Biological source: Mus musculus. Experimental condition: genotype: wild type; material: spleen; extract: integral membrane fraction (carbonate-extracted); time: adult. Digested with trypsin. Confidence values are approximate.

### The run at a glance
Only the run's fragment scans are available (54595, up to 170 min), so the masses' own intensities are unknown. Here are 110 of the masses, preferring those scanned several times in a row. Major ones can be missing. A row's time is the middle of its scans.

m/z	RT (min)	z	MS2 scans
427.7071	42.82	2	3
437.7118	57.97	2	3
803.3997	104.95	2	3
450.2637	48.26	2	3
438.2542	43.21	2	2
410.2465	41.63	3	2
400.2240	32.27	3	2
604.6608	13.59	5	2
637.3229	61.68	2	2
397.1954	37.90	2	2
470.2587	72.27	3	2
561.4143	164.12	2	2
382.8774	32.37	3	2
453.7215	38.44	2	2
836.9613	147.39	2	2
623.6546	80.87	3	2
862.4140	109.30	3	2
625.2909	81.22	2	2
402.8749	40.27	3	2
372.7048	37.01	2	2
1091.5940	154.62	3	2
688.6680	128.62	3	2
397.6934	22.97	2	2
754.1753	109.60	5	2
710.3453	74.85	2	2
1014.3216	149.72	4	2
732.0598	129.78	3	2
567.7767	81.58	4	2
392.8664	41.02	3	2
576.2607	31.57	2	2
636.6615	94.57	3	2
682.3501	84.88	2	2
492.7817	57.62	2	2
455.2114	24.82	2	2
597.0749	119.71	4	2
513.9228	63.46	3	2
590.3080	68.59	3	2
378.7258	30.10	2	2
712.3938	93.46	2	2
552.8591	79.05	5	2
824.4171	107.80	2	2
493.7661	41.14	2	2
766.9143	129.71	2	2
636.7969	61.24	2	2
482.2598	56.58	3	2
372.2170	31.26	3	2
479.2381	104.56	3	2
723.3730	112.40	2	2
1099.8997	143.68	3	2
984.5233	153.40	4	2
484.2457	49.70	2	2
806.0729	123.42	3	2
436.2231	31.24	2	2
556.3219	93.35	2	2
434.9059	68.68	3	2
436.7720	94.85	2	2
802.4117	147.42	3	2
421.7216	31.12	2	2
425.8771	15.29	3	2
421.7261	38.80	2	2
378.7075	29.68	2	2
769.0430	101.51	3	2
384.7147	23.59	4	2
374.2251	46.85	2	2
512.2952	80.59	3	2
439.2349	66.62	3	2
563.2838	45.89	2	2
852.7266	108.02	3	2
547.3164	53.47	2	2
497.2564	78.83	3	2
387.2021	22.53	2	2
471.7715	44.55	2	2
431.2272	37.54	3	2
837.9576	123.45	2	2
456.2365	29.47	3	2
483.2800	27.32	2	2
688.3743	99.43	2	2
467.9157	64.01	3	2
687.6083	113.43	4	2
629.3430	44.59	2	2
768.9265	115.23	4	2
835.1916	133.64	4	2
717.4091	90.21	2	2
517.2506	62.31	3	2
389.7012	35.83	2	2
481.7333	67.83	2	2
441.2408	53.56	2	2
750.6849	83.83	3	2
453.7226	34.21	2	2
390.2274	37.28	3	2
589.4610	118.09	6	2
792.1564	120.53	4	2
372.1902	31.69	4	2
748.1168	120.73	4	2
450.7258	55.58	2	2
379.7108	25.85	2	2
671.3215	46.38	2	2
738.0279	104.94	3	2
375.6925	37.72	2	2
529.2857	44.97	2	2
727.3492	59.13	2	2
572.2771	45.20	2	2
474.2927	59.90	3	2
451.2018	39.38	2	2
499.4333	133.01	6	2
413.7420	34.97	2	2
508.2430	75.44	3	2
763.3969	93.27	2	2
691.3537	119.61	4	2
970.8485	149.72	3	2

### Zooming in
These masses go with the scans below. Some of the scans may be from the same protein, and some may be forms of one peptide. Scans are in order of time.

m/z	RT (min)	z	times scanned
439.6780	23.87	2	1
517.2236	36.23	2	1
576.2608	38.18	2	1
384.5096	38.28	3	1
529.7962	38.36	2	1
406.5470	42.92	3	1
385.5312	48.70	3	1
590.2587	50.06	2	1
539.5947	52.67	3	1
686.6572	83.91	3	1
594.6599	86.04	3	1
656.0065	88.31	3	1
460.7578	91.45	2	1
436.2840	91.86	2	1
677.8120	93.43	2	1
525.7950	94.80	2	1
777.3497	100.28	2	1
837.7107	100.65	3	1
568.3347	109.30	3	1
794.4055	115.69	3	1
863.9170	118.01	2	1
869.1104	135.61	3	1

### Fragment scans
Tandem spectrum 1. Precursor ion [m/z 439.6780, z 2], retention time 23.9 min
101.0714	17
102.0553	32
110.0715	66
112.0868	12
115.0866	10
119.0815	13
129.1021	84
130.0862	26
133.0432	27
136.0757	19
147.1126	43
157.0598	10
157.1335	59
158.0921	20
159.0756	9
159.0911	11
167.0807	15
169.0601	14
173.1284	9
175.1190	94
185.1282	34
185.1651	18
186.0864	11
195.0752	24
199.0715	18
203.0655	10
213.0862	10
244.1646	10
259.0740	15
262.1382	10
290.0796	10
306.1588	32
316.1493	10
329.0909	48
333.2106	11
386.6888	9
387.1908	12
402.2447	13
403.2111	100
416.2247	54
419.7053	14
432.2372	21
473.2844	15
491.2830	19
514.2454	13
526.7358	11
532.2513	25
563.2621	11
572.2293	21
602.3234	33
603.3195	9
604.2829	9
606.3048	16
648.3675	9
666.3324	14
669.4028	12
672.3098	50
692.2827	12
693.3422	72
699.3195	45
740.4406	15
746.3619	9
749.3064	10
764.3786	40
Hits:
  EGC(+57.02)EPMR 99%
Protein: Complement receptor type 2 (Cr2, P19070)
Annotated peaks:
m/z 102.0553: a(1)
m/z 112.0868: imm(R-NH3)
m/z 133.0432: imm(C(cam))
m/z 158.0921: y(1)-NH3
m/z 159.0756: a(2)
m/z 169.0601: b(2)-H2O
m/z 175.1190: y(1)
m/z 306.1588: y(2)
m/z 329.0909: b(3)-H2O
m/z 403.2111: y(3)
m/z 514.2454: y(4)-H2O
m/z 532.2513: y(4)
m/z 692.2827: y(5)
m/z 749.3064: y(6)
Looks chimeric with: LASDASSVK, 2+, precursor 439.23. Ions: y(1) 147.1126, b(2) 185.1282, y(3) 333.2106, y(5) 491.2830, y(6) 606.3048, y(7) 693.3422, y(8) 764.3786

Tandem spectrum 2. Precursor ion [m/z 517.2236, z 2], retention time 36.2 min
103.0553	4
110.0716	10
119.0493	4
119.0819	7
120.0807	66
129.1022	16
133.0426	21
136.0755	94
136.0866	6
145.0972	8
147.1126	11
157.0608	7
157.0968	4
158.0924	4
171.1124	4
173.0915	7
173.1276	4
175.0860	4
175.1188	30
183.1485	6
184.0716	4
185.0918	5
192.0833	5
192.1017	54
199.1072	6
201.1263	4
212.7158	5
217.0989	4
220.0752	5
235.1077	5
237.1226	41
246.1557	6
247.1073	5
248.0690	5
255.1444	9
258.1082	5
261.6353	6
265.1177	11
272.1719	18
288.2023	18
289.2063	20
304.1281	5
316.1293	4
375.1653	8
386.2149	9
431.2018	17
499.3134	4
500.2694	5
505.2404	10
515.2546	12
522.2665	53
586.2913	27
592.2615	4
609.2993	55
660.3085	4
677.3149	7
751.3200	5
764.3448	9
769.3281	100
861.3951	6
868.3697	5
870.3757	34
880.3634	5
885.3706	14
Hits:
  YTC(+57.02)SPSYR 99%
Protein: Complement receptor type 2 (Cr2, P19070)
Annotated peaks:
m/z 133.0426: imm(C(cam))
m/z 136.0755: imm(Y)
m/z 157.0968: int SP-CO
m/z 158.0924: y(1)-NH3
m/z 175.1188: y(1)
m/z 185.0918: int SP
m/z 220.0752: int C(+57.02)S-CO
m/z 237.1226: a(2)
m/z 247.1073: b(2)-H2O
m/z 248.0690: int C(+57.02)S
m/z 261.6353: y(4)²⁺
m/z 265.1177: b(2)
m/z 505.2404: y(4)-NH3
m/z 522.2665: y(4)
m/z 609.2993: y(5)
m/z 751.3200: y(6)-H2O
m/z 769.3281: y(6)
m/z 870.3757: y(7)

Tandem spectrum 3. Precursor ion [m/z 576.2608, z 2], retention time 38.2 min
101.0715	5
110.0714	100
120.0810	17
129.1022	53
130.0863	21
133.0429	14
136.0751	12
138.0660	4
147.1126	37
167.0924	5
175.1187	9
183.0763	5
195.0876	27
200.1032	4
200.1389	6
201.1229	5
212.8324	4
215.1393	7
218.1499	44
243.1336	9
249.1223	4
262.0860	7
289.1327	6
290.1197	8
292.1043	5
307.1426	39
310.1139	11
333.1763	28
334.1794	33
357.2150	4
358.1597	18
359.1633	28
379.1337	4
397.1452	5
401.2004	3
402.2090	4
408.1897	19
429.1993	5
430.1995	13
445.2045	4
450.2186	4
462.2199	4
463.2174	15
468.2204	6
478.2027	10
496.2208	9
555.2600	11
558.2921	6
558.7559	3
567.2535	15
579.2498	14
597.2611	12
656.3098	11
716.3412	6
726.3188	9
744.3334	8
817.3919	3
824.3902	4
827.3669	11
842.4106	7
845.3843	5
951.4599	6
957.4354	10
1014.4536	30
Hits:
  HGDSVTFTC(+57.02)K 99%
Protein: Complement receptor type 2 (Cr2, P19070)
Annotated peaks:
m/z 110.0714: imm(H)
m/z 120.0810: imm(F)
m/z 129.1022: y(1)-H2O
m/z 130.0863: y(1)-NH3
m/z 133.0429: imm(C(cam))
m/z 147.1126: y(1)
m/z 167.0924: a(2)
m/z 195.0876: b(2)
m/z 201.1229: int VT
m/z 249.1223: int TF
m/z 262.0860: int TC(+57.02)
m/z 289.1327: y(2)-H2O
m/z 290.1197: y(2)-NH3
m/z 292.1043: b(3)-H2O
m/z 307.1426: y(2)
m/z 310.1139: b(3)
m/z 379.1337: b(4)-H2O
m/z 397.1452: b(4)
m/z 408.1897: y(3)
m/z 468.2204: a(5)
m/z 478.2027: b(5)-H2O
m/z 496.2208: b(5)
m/z 555.2600: y(4)
m/z 567.2535: parent-H2O²⁺
m/z 579.2498: b(6)-H2O
m/z 597.2611: b(6)
m/z 656.3098: y(5)
m/z 716.3412: a(7)
m/z 726.3188: b(7)-H2O
m/z 744.3334: b(7)
m/z 824.3902: y(7)-H2O
m/z 827.3669: b(8)-H2O
m/z 842.4106: y(7)
m/z 845.3843: b(8)
m/z 957.4354: y(8)
m/z 1014.4536: y(9)

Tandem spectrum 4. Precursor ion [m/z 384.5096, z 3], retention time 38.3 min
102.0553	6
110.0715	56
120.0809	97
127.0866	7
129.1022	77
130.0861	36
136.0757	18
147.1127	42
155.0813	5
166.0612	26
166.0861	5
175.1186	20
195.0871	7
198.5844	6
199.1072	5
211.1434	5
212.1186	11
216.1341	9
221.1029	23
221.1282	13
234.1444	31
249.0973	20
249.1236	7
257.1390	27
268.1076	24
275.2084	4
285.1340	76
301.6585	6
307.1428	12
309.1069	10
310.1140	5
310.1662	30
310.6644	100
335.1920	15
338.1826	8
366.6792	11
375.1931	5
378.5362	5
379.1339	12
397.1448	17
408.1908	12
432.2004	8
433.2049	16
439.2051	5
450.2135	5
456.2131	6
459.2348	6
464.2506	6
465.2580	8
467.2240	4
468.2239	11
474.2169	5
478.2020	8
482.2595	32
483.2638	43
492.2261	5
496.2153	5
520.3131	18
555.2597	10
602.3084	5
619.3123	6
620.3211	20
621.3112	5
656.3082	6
Same neutral mass as scan 3, in a different charge state and at about the same time. The peaks in common include that scan's b(3), b(4), b(5), y(1), y(2), y(3), y(4) and y(5).
Hits:
  HGDSVTFTC(+57.02)K 99%
Protein: Complement receptor type 2 (Cr2, P19070)
Annotated peaks:
m/z 110.0715: imm(H)
m/z 120.0809: imm(F)
m/z 129.1022: y(1)-H2O
m/z 130.0861: y(1)-NH3
m/z 147.1127: y(1)
m/z 195.0871: b(2)
m/z 307.1428: y(2)
m/z 310.1140: b(3)
m/z 379.1339: b(4)-H2O
m/z 397.1448: b(4)
m/z 408.1908: y(3)
m/z 478.2020: b(5)-H2O
m/z 496.2153: b(5)
m/z 555.2597: y(4)
m/z 656.3082: y(5)

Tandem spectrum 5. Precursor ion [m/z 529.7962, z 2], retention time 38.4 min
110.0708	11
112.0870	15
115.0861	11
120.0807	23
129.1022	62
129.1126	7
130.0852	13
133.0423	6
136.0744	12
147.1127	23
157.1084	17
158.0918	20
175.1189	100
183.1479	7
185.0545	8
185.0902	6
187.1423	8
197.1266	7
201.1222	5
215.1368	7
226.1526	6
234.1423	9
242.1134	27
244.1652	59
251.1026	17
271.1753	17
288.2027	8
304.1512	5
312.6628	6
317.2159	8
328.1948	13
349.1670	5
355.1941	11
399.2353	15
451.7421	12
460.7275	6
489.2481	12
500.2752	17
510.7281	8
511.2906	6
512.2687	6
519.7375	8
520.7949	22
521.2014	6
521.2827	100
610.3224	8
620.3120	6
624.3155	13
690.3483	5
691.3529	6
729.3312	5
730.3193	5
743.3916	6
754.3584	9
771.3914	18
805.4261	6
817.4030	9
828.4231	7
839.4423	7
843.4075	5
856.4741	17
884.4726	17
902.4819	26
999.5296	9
Hits:
  RPQNQFIR 95%
Protein: Complement receptor type 2 (Cr2, P19070)
Annotated peaks:
m/z 112.0870: imm(R-NH3)
m/z 120.0807: imm(F)
m/z 129.1126: a(1)
m/z 157.1084: y(1)-H2O
m/z 158.0918: y(1)-NH3
m/z 175.1189: y(1)
m/z 271.1753: y(2)-NH3
m/z 288.2027: y(2)
m/z 304.1512: b(5)-NH3²⁺
m/z 312.6628: b(5)²⁺
m/z 451.7421: y(7)²⁺
m/z 520.7949: parent-H2O²⁺
m/z 521.2827: parent-NH3²⁺
m/z 624.3155: b(5)
m/z 743.3916: a(6)
m/z 754.3584: b(6)-NH3
m/z 771.3914: b(6)
m/z 805.4261: y(6)
m/z 856.4741: a(7)
m/z 884.4726: b(7)
m/z 902.4819: y(7)

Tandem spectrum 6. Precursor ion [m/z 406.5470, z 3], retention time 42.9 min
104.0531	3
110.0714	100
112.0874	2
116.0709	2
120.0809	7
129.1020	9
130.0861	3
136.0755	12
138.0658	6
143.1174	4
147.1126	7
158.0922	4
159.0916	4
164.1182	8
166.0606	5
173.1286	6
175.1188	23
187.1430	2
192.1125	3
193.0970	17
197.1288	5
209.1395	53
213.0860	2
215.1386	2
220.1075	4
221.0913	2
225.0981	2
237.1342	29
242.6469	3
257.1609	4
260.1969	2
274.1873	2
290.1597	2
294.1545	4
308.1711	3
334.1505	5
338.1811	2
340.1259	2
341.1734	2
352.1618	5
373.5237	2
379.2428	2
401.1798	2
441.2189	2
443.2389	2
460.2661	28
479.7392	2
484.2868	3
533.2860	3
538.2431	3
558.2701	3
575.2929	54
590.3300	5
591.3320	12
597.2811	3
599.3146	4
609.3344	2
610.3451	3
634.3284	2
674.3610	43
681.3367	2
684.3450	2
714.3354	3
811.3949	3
Hits:
  VHGLPDDSHIK 99%
Protein: Complement receptor type 2 (Cr2, P19070)
Annotated peaks:
m/z 110.0714: imm(H)
m/z 129.1020: y(1)-H2O
m/z 130.0861: y(1)-NH3
m/z 147.1126: y(1)
m/z 209.1395: a(2)
m/z 237.1342: b(2)
m/z 242.6469: y(4)²⁺
m/z 260.1969: y(2)
m/z 294.1545: b(3)
m/z 308.1711: int HGL
m/z 338.1811: int SHI
m/z 340.1259: int DSH
m/z 373.5237: y(10)³⁺
m/z 379.2428: y(3)-H2O
m/z 484.2868: y(4)
m/z 599.3146: y(5)
m/z 714.3354: y(6)
m/z 811.3949: y(7)

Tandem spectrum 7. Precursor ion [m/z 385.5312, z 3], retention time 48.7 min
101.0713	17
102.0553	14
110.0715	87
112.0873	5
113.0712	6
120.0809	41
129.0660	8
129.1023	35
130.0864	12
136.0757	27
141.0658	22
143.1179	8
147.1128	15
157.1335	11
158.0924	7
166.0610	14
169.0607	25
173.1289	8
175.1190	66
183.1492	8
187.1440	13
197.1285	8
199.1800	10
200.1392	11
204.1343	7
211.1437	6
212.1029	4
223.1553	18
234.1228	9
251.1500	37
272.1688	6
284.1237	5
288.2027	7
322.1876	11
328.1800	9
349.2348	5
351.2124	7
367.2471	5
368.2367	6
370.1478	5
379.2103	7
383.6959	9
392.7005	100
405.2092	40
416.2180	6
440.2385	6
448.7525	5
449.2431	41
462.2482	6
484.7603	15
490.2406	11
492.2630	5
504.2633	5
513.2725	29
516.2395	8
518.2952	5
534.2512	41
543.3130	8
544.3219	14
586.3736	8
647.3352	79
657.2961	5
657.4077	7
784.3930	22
Hits:
  EGALHLETRE 99%
Protein: Complement receptor type 2 (Cr2, P19070)
Annotated peaks:
m/z 101.0713: int GA-CO
m/z 102.0553: a(1)
m/z 110.0715: imm(H)
m/z 112.0873: imm(R-NH3)
m/z 129.0660: int GA
m/z 169.0607: b(2)-H2O
m/z 223.1553: int LH-CO
m/z 251.1500: int LH
m/z 322.1876: int ALH
m/z 379.2103: int GALH
m/z 383.6959: y(6)-H2O²⁺
m/z 392.7005: y(6)²⁺
m/z 405.2092: y(3)
m/z 440.2385: y(7)-H2O²⁺
m/z 449.2431: y(7)²⁺
m/z 484.7603: y(8)²⁺
m/z 490.2406: b(5)-H2O
m/z 504.2633: b(9)²⁺
m/z 513.2725: y(9)²⁺
m/z 516.2395: y(4)-H2O
m/z 534.2512: y(4)
m/z 647.3352: y(5)
m/z 784.3930: y(6)

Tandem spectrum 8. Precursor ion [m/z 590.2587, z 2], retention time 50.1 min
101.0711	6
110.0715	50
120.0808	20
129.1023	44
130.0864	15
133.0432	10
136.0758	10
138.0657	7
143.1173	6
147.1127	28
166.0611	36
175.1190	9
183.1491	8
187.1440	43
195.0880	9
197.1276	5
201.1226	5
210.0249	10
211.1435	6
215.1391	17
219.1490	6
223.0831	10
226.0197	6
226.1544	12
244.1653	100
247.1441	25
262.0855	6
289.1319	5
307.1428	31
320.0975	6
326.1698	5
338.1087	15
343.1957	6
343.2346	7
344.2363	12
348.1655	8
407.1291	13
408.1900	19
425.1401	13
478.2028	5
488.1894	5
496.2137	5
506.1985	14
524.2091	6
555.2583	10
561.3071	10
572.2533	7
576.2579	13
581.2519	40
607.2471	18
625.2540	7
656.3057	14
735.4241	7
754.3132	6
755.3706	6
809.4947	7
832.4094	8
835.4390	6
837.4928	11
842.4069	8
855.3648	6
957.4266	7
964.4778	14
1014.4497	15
Relative to scan 3, this peptide measures about 28.00 Da heavier. The peaks in common include that scan's y(1), y(2), y(3), y(4), y(5), y(7), y(8) and y(9). Shifted by that mass: that scan's b(2) to 223.0831, b(3) to 338.1087, b(4) to 425.1401, b(5) to 524.2091, b(6) to 625.2540.
Hits:
  (+27.99)-HGDSVTFTC(+57.02)K 90%
Protein: Complement receptor type 2 (Cr2, P19070)
Annotated peaks:
m/z 110.0715: imm(H)
m/z 120.0808: imm(F)
m/z 129.1023: y(1)-H2O
m/z 130.0864: y(1)-NH3
m/z 133.0432: imm(C(cam))
m/z 138.0657: a(1)
m/z 147.1127: y(1)
m/z 166.0611: b(1)
m/z 195.0880: a(2)
m/z 201.1226: int VT
m/z 223.0831: b(2)
m/z 262.0855: int TC(+57.02)
m/z 289.1319: y(2)-H2O
m/z 307.1428: y(2)
m/z 320.0975: b(3)-H2O
m/z 338.1087: b(3)
m/z 407.1291: b(4)-H2O
m/z 408.1900: y(3)
m/z 425.1401: b(4)
m/z 496.2137: a(5)
m/z 506.1985: b(5)-H2O
m/z 524.2091: b(5)
m/z 555.2583: y(4)
m/z 581.2519: parent-H2O²⁺
m/z 607.2471: b(6)-H2O
m/z 625.2540: b(6)
m/z 656.3057: y(5)
m/z 754.3132: b(7)-H2O
m/z 755.3706: y(6)
m/z 842.4069: y(7)
m/z 855.3648: b(8)-H2O
m/z 957.4266: y(8)
m/z 1014.4497: y(9)

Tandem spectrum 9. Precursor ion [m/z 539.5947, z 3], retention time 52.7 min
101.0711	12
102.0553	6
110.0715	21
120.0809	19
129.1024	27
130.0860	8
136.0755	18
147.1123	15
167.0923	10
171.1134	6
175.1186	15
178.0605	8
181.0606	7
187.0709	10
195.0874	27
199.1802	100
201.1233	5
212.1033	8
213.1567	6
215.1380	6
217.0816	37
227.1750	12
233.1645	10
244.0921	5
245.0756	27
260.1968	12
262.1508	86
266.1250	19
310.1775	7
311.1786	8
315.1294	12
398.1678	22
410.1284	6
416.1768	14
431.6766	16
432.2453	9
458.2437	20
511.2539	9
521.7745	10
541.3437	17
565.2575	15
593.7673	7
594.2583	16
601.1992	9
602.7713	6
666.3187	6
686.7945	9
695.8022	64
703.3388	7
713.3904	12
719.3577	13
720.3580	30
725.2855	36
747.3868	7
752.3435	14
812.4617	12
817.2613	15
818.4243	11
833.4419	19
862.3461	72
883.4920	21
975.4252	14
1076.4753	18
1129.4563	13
Hits:
  LIGEQTIHC(+57.02)TSDSR 99%
Protein: Complement receptor type 2 (Cr2, P19070)
Annotated peaks:
m/z 101.0711: imm(Q)
m/z 102.0553: imm(E)
m/z 110.0715: imm(H)
m/z 171.1134: int IG
m/z 175.1186: y(1)
m/z 187.0709: int GE
m/z 199.1802: a(2)
m/z 215.1380: int TI
m/z 227.1750: b(2)
m/z 262.1508: y(2)
m/z 315.1294: int GEQ
m/z 416.1768: int GEQT
m/z 431.6766: y(7)²⁺
m/z 565.2575: y(5)
m/z 593.7673: y(10)-H2O²⁺
m/z 594.2583: y(10)-NH3²⁺
m/z 602.7713: y(10)²⁺
m/z 686.7945: y(12)-H2O²⁺
m/z 695.8022: y(12)²⁺
m/z 725.2855: y(6)
m/z 752.3435: y(13)²⁺
m/z 862.3461: y(7)
m/z 975.4252: y(8)
m/z 1076.4753: y(9)

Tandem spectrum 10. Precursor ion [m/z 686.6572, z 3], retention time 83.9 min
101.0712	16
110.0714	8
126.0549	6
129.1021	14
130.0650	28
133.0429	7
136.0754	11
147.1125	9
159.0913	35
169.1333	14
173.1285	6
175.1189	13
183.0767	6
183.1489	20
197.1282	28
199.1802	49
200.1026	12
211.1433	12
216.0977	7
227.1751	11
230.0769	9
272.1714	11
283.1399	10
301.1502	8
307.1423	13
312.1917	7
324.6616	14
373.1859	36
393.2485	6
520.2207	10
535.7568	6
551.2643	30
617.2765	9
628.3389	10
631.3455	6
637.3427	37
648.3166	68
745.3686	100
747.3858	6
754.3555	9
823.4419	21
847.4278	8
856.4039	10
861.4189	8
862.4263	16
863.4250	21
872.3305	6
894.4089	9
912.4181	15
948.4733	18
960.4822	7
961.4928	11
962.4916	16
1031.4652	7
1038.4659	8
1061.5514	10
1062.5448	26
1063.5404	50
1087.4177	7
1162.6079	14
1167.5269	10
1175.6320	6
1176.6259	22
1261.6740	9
Hits:
  LIC(+57.02)THEGTWSQPPPFC(+57.02)K 99%
Protein: Complement receptor type 2 (Cr2, P19070)
Annotated peaks:
m/z 101.0712: imm(Q)
m/z 110.0714: imm(H)
m/z 129.1021: y(1)-H2O
m/z 133.0429: imm(C(cam))
m/z 147.1125: y(1)
m/z 159.0913: imm(W)
m/z 199.1802: a(2)
m/z 216.0977: int SQ
m/z 227.1751: b(2)
m/z 307.1423: y(2)
m/z 324.6616: y(5)²⁺
m/z 373.1859: y(6)²⁺
m/z 551.2643: y(4)
m/z 648.3166: y(5)
m/z 745.3686: y(6)
m/z 754.3555: b(6)
m/z 856.4039: y(7)-NH3
m/z 894.4089: b(8)-H2O
m/z 912.4181: b(8)
m/z 1167.5269: b(10)-H2O

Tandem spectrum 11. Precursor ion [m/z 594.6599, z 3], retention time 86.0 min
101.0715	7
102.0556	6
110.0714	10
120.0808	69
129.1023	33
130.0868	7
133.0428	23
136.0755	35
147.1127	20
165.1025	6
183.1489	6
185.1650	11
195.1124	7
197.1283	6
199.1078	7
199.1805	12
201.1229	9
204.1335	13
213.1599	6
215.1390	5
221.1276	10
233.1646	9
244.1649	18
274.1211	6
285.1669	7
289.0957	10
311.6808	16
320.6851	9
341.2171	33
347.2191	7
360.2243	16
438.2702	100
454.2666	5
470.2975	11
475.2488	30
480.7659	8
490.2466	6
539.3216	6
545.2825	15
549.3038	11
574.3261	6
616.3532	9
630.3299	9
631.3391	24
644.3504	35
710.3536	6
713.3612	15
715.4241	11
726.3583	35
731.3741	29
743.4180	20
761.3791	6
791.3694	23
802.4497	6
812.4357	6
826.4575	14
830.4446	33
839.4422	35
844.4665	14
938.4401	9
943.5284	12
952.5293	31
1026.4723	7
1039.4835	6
Hits:
  KIEVC(+57.02)TVILC(+57.02)QPPPK 99%
Protein: Complement receptor type 2 (Cr2, P19070)
Annotated peaks:
m/z 101.0715: imm(Q)
m/z 102.0556: imm(E)
m/z 129.1023: y(1)-H2O
m/z 130.0868: y(1)-NH3
m/z 133.0428: imm(C(cam))
m/z 147.1127: y(1)
m/z 244.1649: y(2)
m/z 341.2171: y(3)
m/z 438.2702: y(4)
m/z 470.2975: b(4)
m/z 549.3038: y(5)-NH3
m/z 630.3299: b(5)
m/z 713.3612: b(6)-H2O
m/z 726.3583: y(6)
m/z 731.3741: b(6)
m/z 802.4497: a(7)
m/z 812.4357: b(7)-H2O
m/z 830.4446: b(7)
m/z 839.4422: y(7)
m/z 943.5284: b(8)
m/z 952.5293: y(8)

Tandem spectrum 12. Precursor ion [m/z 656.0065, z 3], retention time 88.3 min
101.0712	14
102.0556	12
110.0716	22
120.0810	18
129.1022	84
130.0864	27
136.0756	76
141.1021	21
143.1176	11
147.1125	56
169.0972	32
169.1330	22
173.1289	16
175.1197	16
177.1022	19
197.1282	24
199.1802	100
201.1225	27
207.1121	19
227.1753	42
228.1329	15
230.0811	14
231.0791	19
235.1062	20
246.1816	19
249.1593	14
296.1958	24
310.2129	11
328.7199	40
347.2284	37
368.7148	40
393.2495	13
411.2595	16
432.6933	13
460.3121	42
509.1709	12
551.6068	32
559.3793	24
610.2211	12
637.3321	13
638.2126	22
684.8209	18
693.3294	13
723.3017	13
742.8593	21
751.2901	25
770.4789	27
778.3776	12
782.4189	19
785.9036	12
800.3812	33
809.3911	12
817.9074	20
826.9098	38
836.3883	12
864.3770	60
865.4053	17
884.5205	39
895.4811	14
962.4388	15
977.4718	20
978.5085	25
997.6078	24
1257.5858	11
Hits:
  LSLPAVQC(+57.02)TDVHVENGVK 99%
Protein: Complement receptor type 2 (Cr2, P19070)
Annotated peaks:
m/z 101.0712: imm(Q)
m/z 102.0556: imm(E)
m/z 110.0716: imm(H)
m/z 129.1022: y(1)-H2O
m/z 130.0864: y(1)-NH3
m/z 147.1125: y(1)
m/z 173.1289: a(2)
m/z 201.1225: b(2)
m/z 246.1816: y(2)
m/z 296.1958: b(3)-H2O
m/z 393.2495: b(4)-H2O
m/z 411.2595: b(4)
m/z 551.6068: y(15)³⁺
m/z 684.8209: y(12)-NH3²⁺
m/z 693.3294: y(12)²⁺
m/z 742.8593: y(13)²⁺
m/z 778.3776: y(14)²⁺
m/z 782.4189: y(7)
m/z 817.9074: y(15)-H2O²⁺
m/z 826.9098: y(15)²⁺
m/z 978.5085: y(9)-H2O
m/z 1257.5858: y(11)

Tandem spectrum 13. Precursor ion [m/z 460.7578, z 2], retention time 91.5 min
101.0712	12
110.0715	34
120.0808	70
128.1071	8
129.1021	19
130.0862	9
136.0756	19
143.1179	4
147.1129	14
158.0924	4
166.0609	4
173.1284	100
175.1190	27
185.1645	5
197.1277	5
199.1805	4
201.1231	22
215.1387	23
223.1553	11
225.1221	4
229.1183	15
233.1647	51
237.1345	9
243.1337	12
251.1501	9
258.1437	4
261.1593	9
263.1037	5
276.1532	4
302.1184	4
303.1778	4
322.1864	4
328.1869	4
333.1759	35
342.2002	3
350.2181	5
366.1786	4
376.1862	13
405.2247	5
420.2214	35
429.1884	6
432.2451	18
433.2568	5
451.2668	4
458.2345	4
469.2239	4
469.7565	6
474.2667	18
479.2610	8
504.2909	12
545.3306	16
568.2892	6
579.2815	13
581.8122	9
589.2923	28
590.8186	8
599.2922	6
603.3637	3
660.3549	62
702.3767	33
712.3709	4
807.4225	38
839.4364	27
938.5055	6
Hits:
  LFDLVGEK 99%
Protein: a variant or close relative of Complement receptor type 2 (Cr2, P19070)
Annotated peaks:
m/z 120.0808: imm(F)
m/z 129.1021: y(1)-H2O
m/z 130.0862: y(1)-NH3
m/z 147.1129: y(1)
m/z 233.1647: a(2)
m/z 258.1437: y(2)-H2O
m/z 261.1593: b(2)
m/z 276.1532: y(2)
m/z 328.1869: int DLV
m/z 333.1759: y(3)
m/z 376.1862: b(3)
m/z 432.2451: y(4)
m/z 545.3306: y(5)
m/z 660.3549: y(6)
m/z 807.4225: y(7)
Looks chimeric with: TVEIVHIDIADR, 3+, precursor 460.92. Ions: y(1) 175.1190, b(2) 201.1231, y(4) 474.2667, y(5) 589.2923, y(6) 702.3767, y(7) 839.4364, y(8) 938.5055

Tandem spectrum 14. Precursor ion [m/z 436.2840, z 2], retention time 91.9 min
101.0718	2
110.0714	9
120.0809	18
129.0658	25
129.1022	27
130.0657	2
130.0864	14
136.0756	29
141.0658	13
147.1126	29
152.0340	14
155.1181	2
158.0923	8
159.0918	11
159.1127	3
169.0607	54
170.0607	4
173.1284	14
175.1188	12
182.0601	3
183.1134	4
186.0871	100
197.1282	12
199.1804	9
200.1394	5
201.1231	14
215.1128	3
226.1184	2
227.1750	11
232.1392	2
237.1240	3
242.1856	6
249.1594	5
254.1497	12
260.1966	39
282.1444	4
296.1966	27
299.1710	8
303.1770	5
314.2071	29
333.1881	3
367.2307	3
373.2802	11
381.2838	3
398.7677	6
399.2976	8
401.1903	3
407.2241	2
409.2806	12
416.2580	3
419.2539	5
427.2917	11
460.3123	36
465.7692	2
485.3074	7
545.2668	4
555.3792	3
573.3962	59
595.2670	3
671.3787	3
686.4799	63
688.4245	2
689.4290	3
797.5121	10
Hits:
  GQILSILK 99%
Protein: Complement receptor type 2 (Cr2, P19070)
Annotated peaks:
m/z 101.0718: imm(Q)
m/z 129.1022: y(1)-H2O
m/z 130.0864: y(1)-NH3
m/z 147.1126: y(1)
m/z 158.0923: a(2)
m/z 169.0607: b(2)-NH3
m/z 173.1284: int LS-CO
m/z 183.1134: int LS-H2O
m/z 186.0871: b(2)
m/z 199.1804: int IL-CO
m/z 201.1231: int LS
m/z 227.1750: int IL
m/z 242.1856: y(2)-H2O
m/z 260.1966: y(2)
m/z 282.1444: b(3)-NH3
m/z 296.1966: int ILS-H2O
m/z 299.1710: b(3)
m/z 314.2071: int ILS
m/z 373.2802: y(3)
m/z 398.7677: y(7)-H2O²⁺
m/z 427.2917: int ILSI
m/z 460.3123: y(4)
m/z 573.3962: y(5)
m/z 686.4799: y(6)
m/z 797.5121: y(7)-NH3

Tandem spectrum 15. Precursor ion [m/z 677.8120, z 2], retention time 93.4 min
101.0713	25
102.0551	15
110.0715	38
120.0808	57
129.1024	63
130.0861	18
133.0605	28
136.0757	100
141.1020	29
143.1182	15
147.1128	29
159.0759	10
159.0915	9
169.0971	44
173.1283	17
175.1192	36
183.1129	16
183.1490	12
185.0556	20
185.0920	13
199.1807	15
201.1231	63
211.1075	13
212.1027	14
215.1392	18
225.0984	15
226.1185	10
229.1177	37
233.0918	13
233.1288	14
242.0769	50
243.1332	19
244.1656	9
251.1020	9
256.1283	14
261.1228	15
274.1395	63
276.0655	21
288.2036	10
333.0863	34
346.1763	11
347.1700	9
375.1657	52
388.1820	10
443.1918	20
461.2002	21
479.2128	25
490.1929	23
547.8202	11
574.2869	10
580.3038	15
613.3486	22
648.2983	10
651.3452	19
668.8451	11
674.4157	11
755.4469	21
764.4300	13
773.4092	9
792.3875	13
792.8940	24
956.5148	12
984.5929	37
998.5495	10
Hits:
  EVYSIDPYNPAS 90%
Protein: Complement receptor type 2 (Cr2, P19070)
Annotated peaks:
m/z 102.0551: a(1)
m/z 136.0757: imm(Y)
m/z 159.0759: y(2)-H2O
m/z 201.1231: a(2)
m/z 211.1075: b(2)-H2O
m/z 229.1177: b(2)
m/z 256.1283: y(3)-H2O
m/z 274.1395: y(3)
m/z 375.1657: int PYN
m/z 388.1820: y(4)
m/z 461.2002: b(4)-H2O
m/z 479.2128: b(4)
m/z 490.1929: int DPYN
m/z 574.2869: b(5)-H2O
m/z 648.2983: y(6)

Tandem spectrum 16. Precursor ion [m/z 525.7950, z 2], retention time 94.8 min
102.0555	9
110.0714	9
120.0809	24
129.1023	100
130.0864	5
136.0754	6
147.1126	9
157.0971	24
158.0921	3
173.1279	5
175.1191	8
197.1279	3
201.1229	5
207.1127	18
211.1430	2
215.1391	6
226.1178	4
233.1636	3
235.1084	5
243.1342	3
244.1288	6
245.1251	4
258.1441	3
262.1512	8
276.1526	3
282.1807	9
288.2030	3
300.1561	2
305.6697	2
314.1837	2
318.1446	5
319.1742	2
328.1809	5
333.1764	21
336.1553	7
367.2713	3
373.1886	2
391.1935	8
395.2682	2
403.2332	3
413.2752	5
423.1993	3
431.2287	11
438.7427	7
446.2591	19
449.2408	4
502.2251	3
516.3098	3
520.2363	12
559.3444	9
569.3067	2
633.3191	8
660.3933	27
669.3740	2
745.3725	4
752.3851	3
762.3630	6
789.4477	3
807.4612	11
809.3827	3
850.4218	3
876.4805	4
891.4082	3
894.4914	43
Hits:
  GVSFTLIGEK 99%
Protein: Complement receptor type 2 (Cr2, P19070)
Annotated peaks:
m/z 102.0555: imm(E)
m/z 120.0809: imm(F)
m/z 129.1023: a(2)
m/z 130.0864: y(1)-NH3
m/z 147.1126: y(1)
m/z 157.0971: b(2)
m/z 197.1279: int TL-H2O
m/z 207.1127: int SF-CO
m/z 215.1391: int TL
m/z 226.1178: b(3)-H2O
m/z 235.1084: int SF
m/z 244.1288: b(3)
m/z 258.1441: y(2)-H2O
m/z 276.1526: y(2)
m/z 300.1561: int IGE
m/z 318.1446: int SFT-H2O
m/z 333.1764: y(3)
m/z 336.1553: int SFT
m/z 373.1886: b(4)-H2O
m/z 391.1935: b(4)
m/z 438.7427: y(8)-H2O²⁺
m/z 446.2591: y(4)
m/z 449.2408: int SFTL
m/z 559.3444: y(5)
m/z 660.3933: y(6)
m/z 789.4477: y(7)-H2O
m/z 807.4612: y(7)
m/z 876.4805: y(8)-H2O
m/z 894.4914: y(8)

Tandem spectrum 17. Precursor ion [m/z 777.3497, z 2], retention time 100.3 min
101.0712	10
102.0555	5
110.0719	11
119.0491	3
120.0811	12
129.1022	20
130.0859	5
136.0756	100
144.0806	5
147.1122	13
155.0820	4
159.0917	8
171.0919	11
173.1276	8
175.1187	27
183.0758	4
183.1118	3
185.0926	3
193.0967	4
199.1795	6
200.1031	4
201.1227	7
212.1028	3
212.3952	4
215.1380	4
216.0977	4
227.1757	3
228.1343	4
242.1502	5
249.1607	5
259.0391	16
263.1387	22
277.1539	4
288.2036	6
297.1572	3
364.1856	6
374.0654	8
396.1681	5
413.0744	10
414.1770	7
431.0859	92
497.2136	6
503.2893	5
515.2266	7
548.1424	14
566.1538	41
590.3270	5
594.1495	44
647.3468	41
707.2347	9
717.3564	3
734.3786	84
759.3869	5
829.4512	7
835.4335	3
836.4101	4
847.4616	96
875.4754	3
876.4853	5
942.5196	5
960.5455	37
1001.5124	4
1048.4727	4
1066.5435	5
Hits:
  C(+39.99)DDGYILSGSSQIR 75%
Protein: Complement receptor type 2 (Cr2, P19070), if the peptide is right
Annotated peaks:
m/z 101.0712: imm(Q)
m/z 136.0756: imm(Y)
m/z 173.1276: int LS-CO
m/z 175.1187: y(1)
m/z 183.1118: int LS-H2O
m/z 199.1795: int IL-CO
m/z 201.1227: int LS
m/z 216.0977: int SQ
m/z 227.1757: int IL
m/z 242.1502: int QI
m/z 249.1607: int YI-CO
m/z 259.0391: b(2)
m/z 277.1539: int YI
m/z 288.2036: y(2)
m/z 374.0654: b(3)
m/z 413.0744: b(4)-H2O
m/z 431.0859: b(4)
m/z 503.2893: y(4)
m/z 566.1538: a(5)
m/z 590.3270: y(5)
m/z 594.1495: b(5)
m/z 647.3468: y(6)
m/z 707.2347: b(6)
m/z 717.3564: y(7)-NH3
m/z 734.3786: y(7)
m/z 829.4512: y(8)-H2O
m/z 847.4616: y(8)
m/z 960.5455: y(9)

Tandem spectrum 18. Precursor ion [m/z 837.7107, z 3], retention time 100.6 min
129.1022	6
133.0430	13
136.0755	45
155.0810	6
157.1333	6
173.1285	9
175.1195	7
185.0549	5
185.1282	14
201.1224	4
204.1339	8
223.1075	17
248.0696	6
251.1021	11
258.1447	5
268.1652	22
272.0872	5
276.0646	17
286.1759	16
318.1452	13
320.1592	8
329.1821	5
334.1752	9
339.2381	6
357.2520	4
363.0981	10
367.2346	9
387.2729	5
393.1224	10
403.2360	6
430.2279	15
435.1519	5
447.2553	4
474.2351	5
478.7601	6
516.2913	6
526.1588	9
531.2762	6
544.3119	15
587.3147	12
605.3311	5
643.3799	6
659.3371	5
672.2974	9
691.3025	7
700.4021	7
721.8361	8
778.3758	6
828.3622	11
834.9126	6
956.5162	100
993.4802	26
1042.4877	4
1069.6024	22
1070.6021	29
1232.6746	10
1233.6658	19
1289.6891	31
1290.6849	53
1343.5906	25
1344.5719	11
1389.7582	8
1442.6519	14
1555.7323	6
Hits:
  YSC(+57.02)DPGYLLVGEDTIHC(+57.02)TPEGK 99%
Protein: Complement receptor type 2 (Cr2, P19070)
Annotated peaks:
m/z 129.1022: y(1)-H2O
m/z 133.0430: imm(C(cam))
m/z 136.0755: imm(Y)
m/z 204.1339: y(2)
m/z 223.1075: a(2)
m/z 251.1021: b(2)
m/z 318.1452: int PGY
m/z 334.1752: int GYL
m/z 363.0981: int SC(+57.02)D
m/z 393.1224: b(3)-H2O
m/z 430.2279: y(4)
m/z 447.2553: int GYLL
m/z 526.1588: b(4)
m/z 531.2762: y(5)
m/z 544.3119: int PGYLL
m/z 643.3799: int PGYLLV
m/z 672.2974: y(12)²⁺
m/z 691.3025: y(6)
m/z 721.8361: y(13)²⁺
m/z 778.3758: y(14)²⁺
m/z 828.3622: y(7)
m/z 834.9126: y(15)²⁺
m/z 993.4802: y(18)²⁺
m/z 1042.4877: y(9)
m/z 1343.5906: y(12)
m/z 1442.6519: y(13)
m/z 1555.7323: y(14)
Looks chimeric with: IATVGYLPTQQDVLR, 2+, precursor 837.47. Ions: y(1) 175.1195, b(2) 185.1282, b(3) 286.1759, y(3) 387.2729, b(6) 605.3311, y(8) 956.5162, y(9) 1069.6024, y(11) 1289.6891

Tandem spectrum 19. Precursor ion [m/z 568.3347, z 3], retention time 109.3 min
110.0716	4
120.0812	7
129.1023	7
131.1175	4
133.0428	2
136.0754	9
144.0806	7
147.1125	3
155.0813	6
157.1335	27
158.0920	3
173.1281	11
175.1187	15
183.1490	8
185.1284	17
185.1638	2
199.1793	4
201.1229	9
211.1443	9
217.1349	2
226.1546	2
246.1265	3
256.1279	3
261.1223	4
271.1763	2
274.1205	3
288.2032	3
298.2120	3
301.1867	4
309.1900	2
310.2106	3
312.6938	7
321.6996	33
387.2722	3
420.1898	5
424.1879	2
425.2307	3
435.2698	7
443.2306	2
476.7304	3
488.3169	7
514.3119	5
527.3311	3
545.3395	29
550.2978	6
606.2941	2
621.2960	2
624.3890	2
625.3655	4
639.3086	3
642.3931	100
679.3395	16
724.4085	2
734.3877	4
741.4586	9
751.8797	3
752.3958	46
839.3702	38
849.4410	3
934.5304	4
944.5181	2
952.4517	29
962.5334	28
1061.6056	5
Hits:
  KPYYSLPIVPGTVLR 99%
Protein: Complement receptor type 2 (Cr2, P19070)
Annotated peaks:
m/z 136.0754: imm(Y)
m/z 155.0813: int PG
m/z 158.0920: y(1)-NH3
m/z 173.1281: int SL-CO
m/z 175.1187: y(1)
m/z 183.1490: int LP-CO
m/z 201.1229: int SL
m/z 211.1443: int LP
m/z 226.1546: b(2)
m/z 256.1279: int PGT
m/z 261.1223: int PY
m/z 271.1763: y(2)-NH3
m/z 288.2032: y(2)
m/z 310.2106: int PIV
m/z 312.6938: y(6)-H2O²⁺
m/z 321.6996: y(6)²⁺
m/z 387.2722: y(3)
m/z 424.1879: int PYY
m/z 425.2307: b(7)²⁺
m/z 488.3169: y(4)
m/z 527.3311: y(5)-H2O
m/z 545.3395: y(5)
m/z 621.2960: b(5)-H2O
m/z 624.3890: y(6)-H2O
m/z 625.3655: y(6)-NH3
m/z 639.3086: b(5)
m/z 642.3931: y(6)
m/z 734.3877: b(6)-H2O
m/z 741.4586: y(7)
m/z 752.3958: b(6)
m/z 849.4410: b(7)
m/z 944.5181: b(8)-H2O
m/z 962.5334: b(8)
m/z 1061.6056: b(9)
Looks chimeric with: ALLC(+57.02)EDLFR, 2+, precursor 568.79. Ions: b(2) 185.1284, b(3) 298.2120, y(3) 435.2698, y(4) 550.2978, y(5) 679.3395, y(6) 839.3702, y(7) 952.4517

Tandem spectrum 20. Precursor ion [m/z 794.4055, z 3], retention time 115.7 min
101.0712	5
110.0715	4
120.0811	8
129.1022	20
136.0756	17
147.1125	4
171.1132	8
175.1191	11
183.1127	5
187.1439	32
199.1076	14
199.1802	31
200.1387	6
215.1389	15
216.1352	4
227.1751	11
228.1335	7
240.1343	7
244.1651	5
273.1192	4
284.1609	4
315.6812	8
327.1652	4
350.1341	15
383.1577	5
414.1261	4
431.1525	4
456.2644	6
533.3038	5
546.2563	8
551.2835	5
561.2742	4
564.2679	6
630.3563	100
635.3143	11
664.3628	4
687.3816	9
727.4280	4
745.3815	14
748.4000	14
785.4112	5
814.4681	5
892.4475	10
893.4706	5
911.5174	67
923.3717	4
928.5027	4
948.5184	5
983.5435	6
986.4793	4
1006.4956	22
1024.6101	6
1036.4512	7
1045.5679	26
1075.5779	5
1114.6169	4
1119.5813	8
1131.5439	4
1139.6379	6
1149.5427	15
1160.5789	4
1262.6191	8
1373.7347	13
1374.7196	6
Hits:
  IIN(+0.98)GQKEDSYLLNFDPGTSIR 95%
Protein: Complement receptor type 2 (Cr2, P19070)
Annotated peaks:
m/z 101.0712: imm(Q)
m/z 120.0811: imm(F)
m/z 136.0756: imm(Y)
m/z 175.1191: y(1)
m/z 199.1802: a(2)
m/z 227.1751: b(2)
m/z 315.6812: y(6)²⁺
m/z 533.3038: y(5)
m/z 551.2835: y(10)-H2O²⁺
m/z 630.3563: y(6)
m/z 745.3815: y(7)
m/z 892.4475: y(8)
m/z 986.4793: b(9)
m/z 1006.4956: y(9)
m/z 1119.5813: y(10)
m/z 1149.5427: b(10)
m/z 1262.6191: b(11)

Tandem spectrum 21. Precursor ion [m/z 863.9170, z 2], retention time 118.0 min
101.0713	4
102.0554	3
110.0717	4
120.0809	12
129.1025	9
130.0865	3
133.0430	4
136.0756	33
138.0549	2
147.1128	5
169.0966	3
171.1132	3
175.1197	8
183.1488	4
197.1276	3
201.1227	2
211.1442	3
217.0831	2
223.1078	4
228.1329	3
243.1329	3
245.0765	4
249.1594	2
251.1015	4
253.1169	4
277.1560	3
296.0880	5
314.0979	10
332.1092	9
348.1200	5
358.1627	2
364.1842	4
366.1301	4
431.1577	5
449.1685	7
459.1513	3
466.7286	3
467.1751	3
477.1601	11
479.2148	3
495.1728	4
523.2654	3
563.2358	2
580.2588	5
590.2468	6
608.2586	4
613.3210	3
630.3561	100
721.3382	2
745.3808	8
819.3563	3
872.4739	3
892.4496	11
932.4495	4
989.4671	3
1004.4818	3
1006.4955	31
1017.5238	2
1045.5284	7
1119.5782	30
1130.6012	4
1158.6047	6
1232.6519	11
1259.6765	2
Against scan 20, this peptide measures about 654.38 Da lighter. Shared peaks include that scan's y(1), y(6), y(7), y(8), y(9) and y(10). Moved by the same mass: that scan's b(9) to 332.1092 (b(3) here), b(10) to 495.1728 (b(4) here), b(11) to 608.2586 (b(5) here).
Hits:
  EDSYLLNFDPGTSIR 99%
Protein: Complement receptor type 2 (Cr2, P19070)
Annotated peaks:
m/z 102.0554: a(1)
m/z 120.0809: imm(F)
m/z 136.0756: imm(Y)
m/z 175.1197: y(1)
m/z 201.1227: int SI
m/z 217.0831: a(2)
m/z 223.1078: int SY-CO
m/z 228.1329: int LN
m/z 245.0765: b(2)
m/z 249.1594: int YL-CO
m/z 251.1015: int SY
m/z 277.1560: int YL
m/z 314.0979: b(3)-H2O
m/z 332.1092: b(3)
m/z 348.1200: int DSY-H2O
m/z 364.1842: y(7)-H2O²⁺
m/z 366.1301: int DSY
m/z 467.1751: a(4)
m/z 477.1601: b(4)-H2O
m/z 479.2148: int DSYL
m/z 495.1728: b(4)
m/z 580.2588: a(5)
m/z 590.2468: b(5)-H2O
m/z 608.2586: b(5)
m/z 613.3210: y(6)-NH3
m/z 630.3561: y(6)
m/z 721.3382: b(6)
m/z 745.3808: y(7)
m/z 892.4496: y(8)
m/z 989.4671: y(9)-NH3
m/z 1006.4955: y(9)
m/z 1119.5782: y(10)
m/z 1232.6519: y(11)

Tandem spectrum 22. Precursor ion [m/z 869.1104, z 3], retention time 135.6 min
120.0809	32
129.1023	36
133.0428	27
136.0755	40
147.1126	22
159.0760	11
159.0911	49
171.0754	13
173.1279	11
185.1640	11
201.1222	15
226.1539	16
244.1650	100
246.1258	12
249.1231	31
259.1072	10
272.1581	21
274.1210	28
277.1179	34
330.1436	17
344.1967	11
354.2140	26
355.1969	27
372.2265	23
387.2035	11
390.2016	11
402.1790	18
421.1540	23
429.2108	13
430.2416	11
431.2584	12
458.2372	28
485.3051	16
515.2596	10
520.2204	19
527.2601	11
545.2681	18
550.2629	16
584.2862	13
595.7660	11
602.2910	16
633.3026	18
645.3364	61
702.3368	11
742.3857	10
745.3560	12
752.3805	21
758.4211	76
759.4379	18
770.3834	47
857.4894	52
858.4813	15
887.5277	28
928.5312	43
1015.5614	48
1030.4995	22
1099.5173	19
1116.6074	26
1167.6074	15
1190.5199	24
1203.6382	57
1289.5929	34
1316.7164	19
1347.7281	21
Hits:
  TGIWSGPAPYC(+57.02)VLSTSAVLC(+57.02)LQPK 99%
Protein: Complement receptor type 2 (Cr2, P19070)
Annotated peaks:
m/z 129.1023: y(1)-H2O
m/z 133.0428: imm(C(cam))
m/z 136.0755: imm(Y)
m/z 147.1126: y(1)
m/z 159.0760: b(2)
m/z 159.0911: imm(W)
m/z 173.1279: int LS-CO
m/z 201.1222: int LS
m/z 226.1539: y(2)-H2O
m/z 244.1650: y(2)
m/z 246.1258: int LC(+57.02)-CO
m/z 272.1581: b(3)
m/z 274.1210: int LC(+57.02)
m/z 354.2140: y(3)-H2O
m/z 355.1969: y(3)-NH3
m/z 372.2265: y(3)
m/z 387.2035: int IWS
m/z 402.1790: int C(+57.02)LQ
m/z 421.1540: int PYC(+57.02)
m/z 429.2108: int PAPY
m/z 430.2416: a(4)
m/z 458.2372: b(4)
m/z 485.3051: y(4)
m/z 515.2596: int LC(+57.02)LQ
m/z 520.2204: int PYC(+57.02)V
m/z 527.2601: b(5)-H2O
m/z 545.2681: b(5)
m/z 584.2862: b(6)-H2O
m/z 602.2910: b(6)
m/z 633.3026: int PYC(+57.02)VL
m/z 645.3364: y(5)
m/z 742.3857: a(8)
m/z 752.3805: b(8)-H2O
m/z 758.4211: y(6)
m/z 770.3834: b(8)
m/z 857.4894: y(7)
m/z 928.5312: y(8)
m/z 1015.5614: y(9)
m/z 1030.4995: b(10)
m/z 1116.6074: y(10)
m/z 1190.5199: b(11)
m/z 1203.6382: y(11)
m/z 1289.5929: b(12)
m/z 1316.7164: y(12)

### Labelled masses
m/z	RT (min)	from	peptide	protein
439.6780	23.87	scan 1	EGC(+57.02)EPMR	Cr2
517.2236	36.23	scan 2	YTC(+57.02)SPSYR	Cr2
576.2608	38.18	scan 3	HGDSVTFTC(+57.02)K	Cr2
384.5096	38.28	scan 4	HGDSVTFTC(+57.02)K	Cr2
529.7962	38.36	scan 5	RPQNQFIR	Cr2
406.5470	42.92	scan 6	VHGLPDDSHIK	Cr2
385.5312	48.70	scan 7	EGALHLETRE	Cr2
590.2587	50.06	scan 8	(+27.99)-HGDSVTFTC(+57.02)K	Cr2
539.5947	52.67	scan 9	LIGEQTIHC(+57.02)TSDSR	Cr2
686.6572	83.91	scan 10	LIC(+57.02)THEGTWSQPPPFC(+57.02)K	Cr2
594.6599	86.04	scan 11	KIEVC(+57.02)TVILC(+57.02)QPPPK	Cr2
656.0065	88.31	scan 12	LSLPAVQC(+57.02)TDVHVENGVK	Cr2
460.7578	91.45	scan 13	LFDLVGEK	a variant or close relative of Cr2
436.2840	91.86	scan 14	GQILSILK	Cr2
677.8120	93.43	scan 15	EVYSIDPYNPAS	Cr2
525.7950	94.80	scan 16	GVSFTLIGEK	Cr2
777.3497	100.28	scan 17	C(+39.99)DDGYILSGSSQIR (uncertain)	Cr2, if the peptide is right
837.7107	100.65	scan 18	YSC(+57.02)DPGYLLVGEDTIHC(+57.02)TPEGK	Cr2
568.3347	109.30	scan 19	KPYYSLPIVPGTVLR	Cr2
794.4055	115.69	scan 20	IIN(+0.98)GQKEDSYLLNFDPGTSIR	Cr2
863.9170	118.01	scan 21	EDSYLLNFDPGTSIR	Cr2
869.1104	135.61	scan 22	TGIWSGPAPYC(+57.02)VLSTSAVLC(+57.02)LQPK	Cr2

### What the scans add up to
- Scans 1, 2, 3, 4, 5, 6, 7, 8, 9, 10, 11, 12, 13, 14, 15, 16, 18, 19, 20, 21 and 22: 19 peptides of Complement receptor type 2 (Cr2, P19070) or of its close relatives. Scan 17 may belong here too.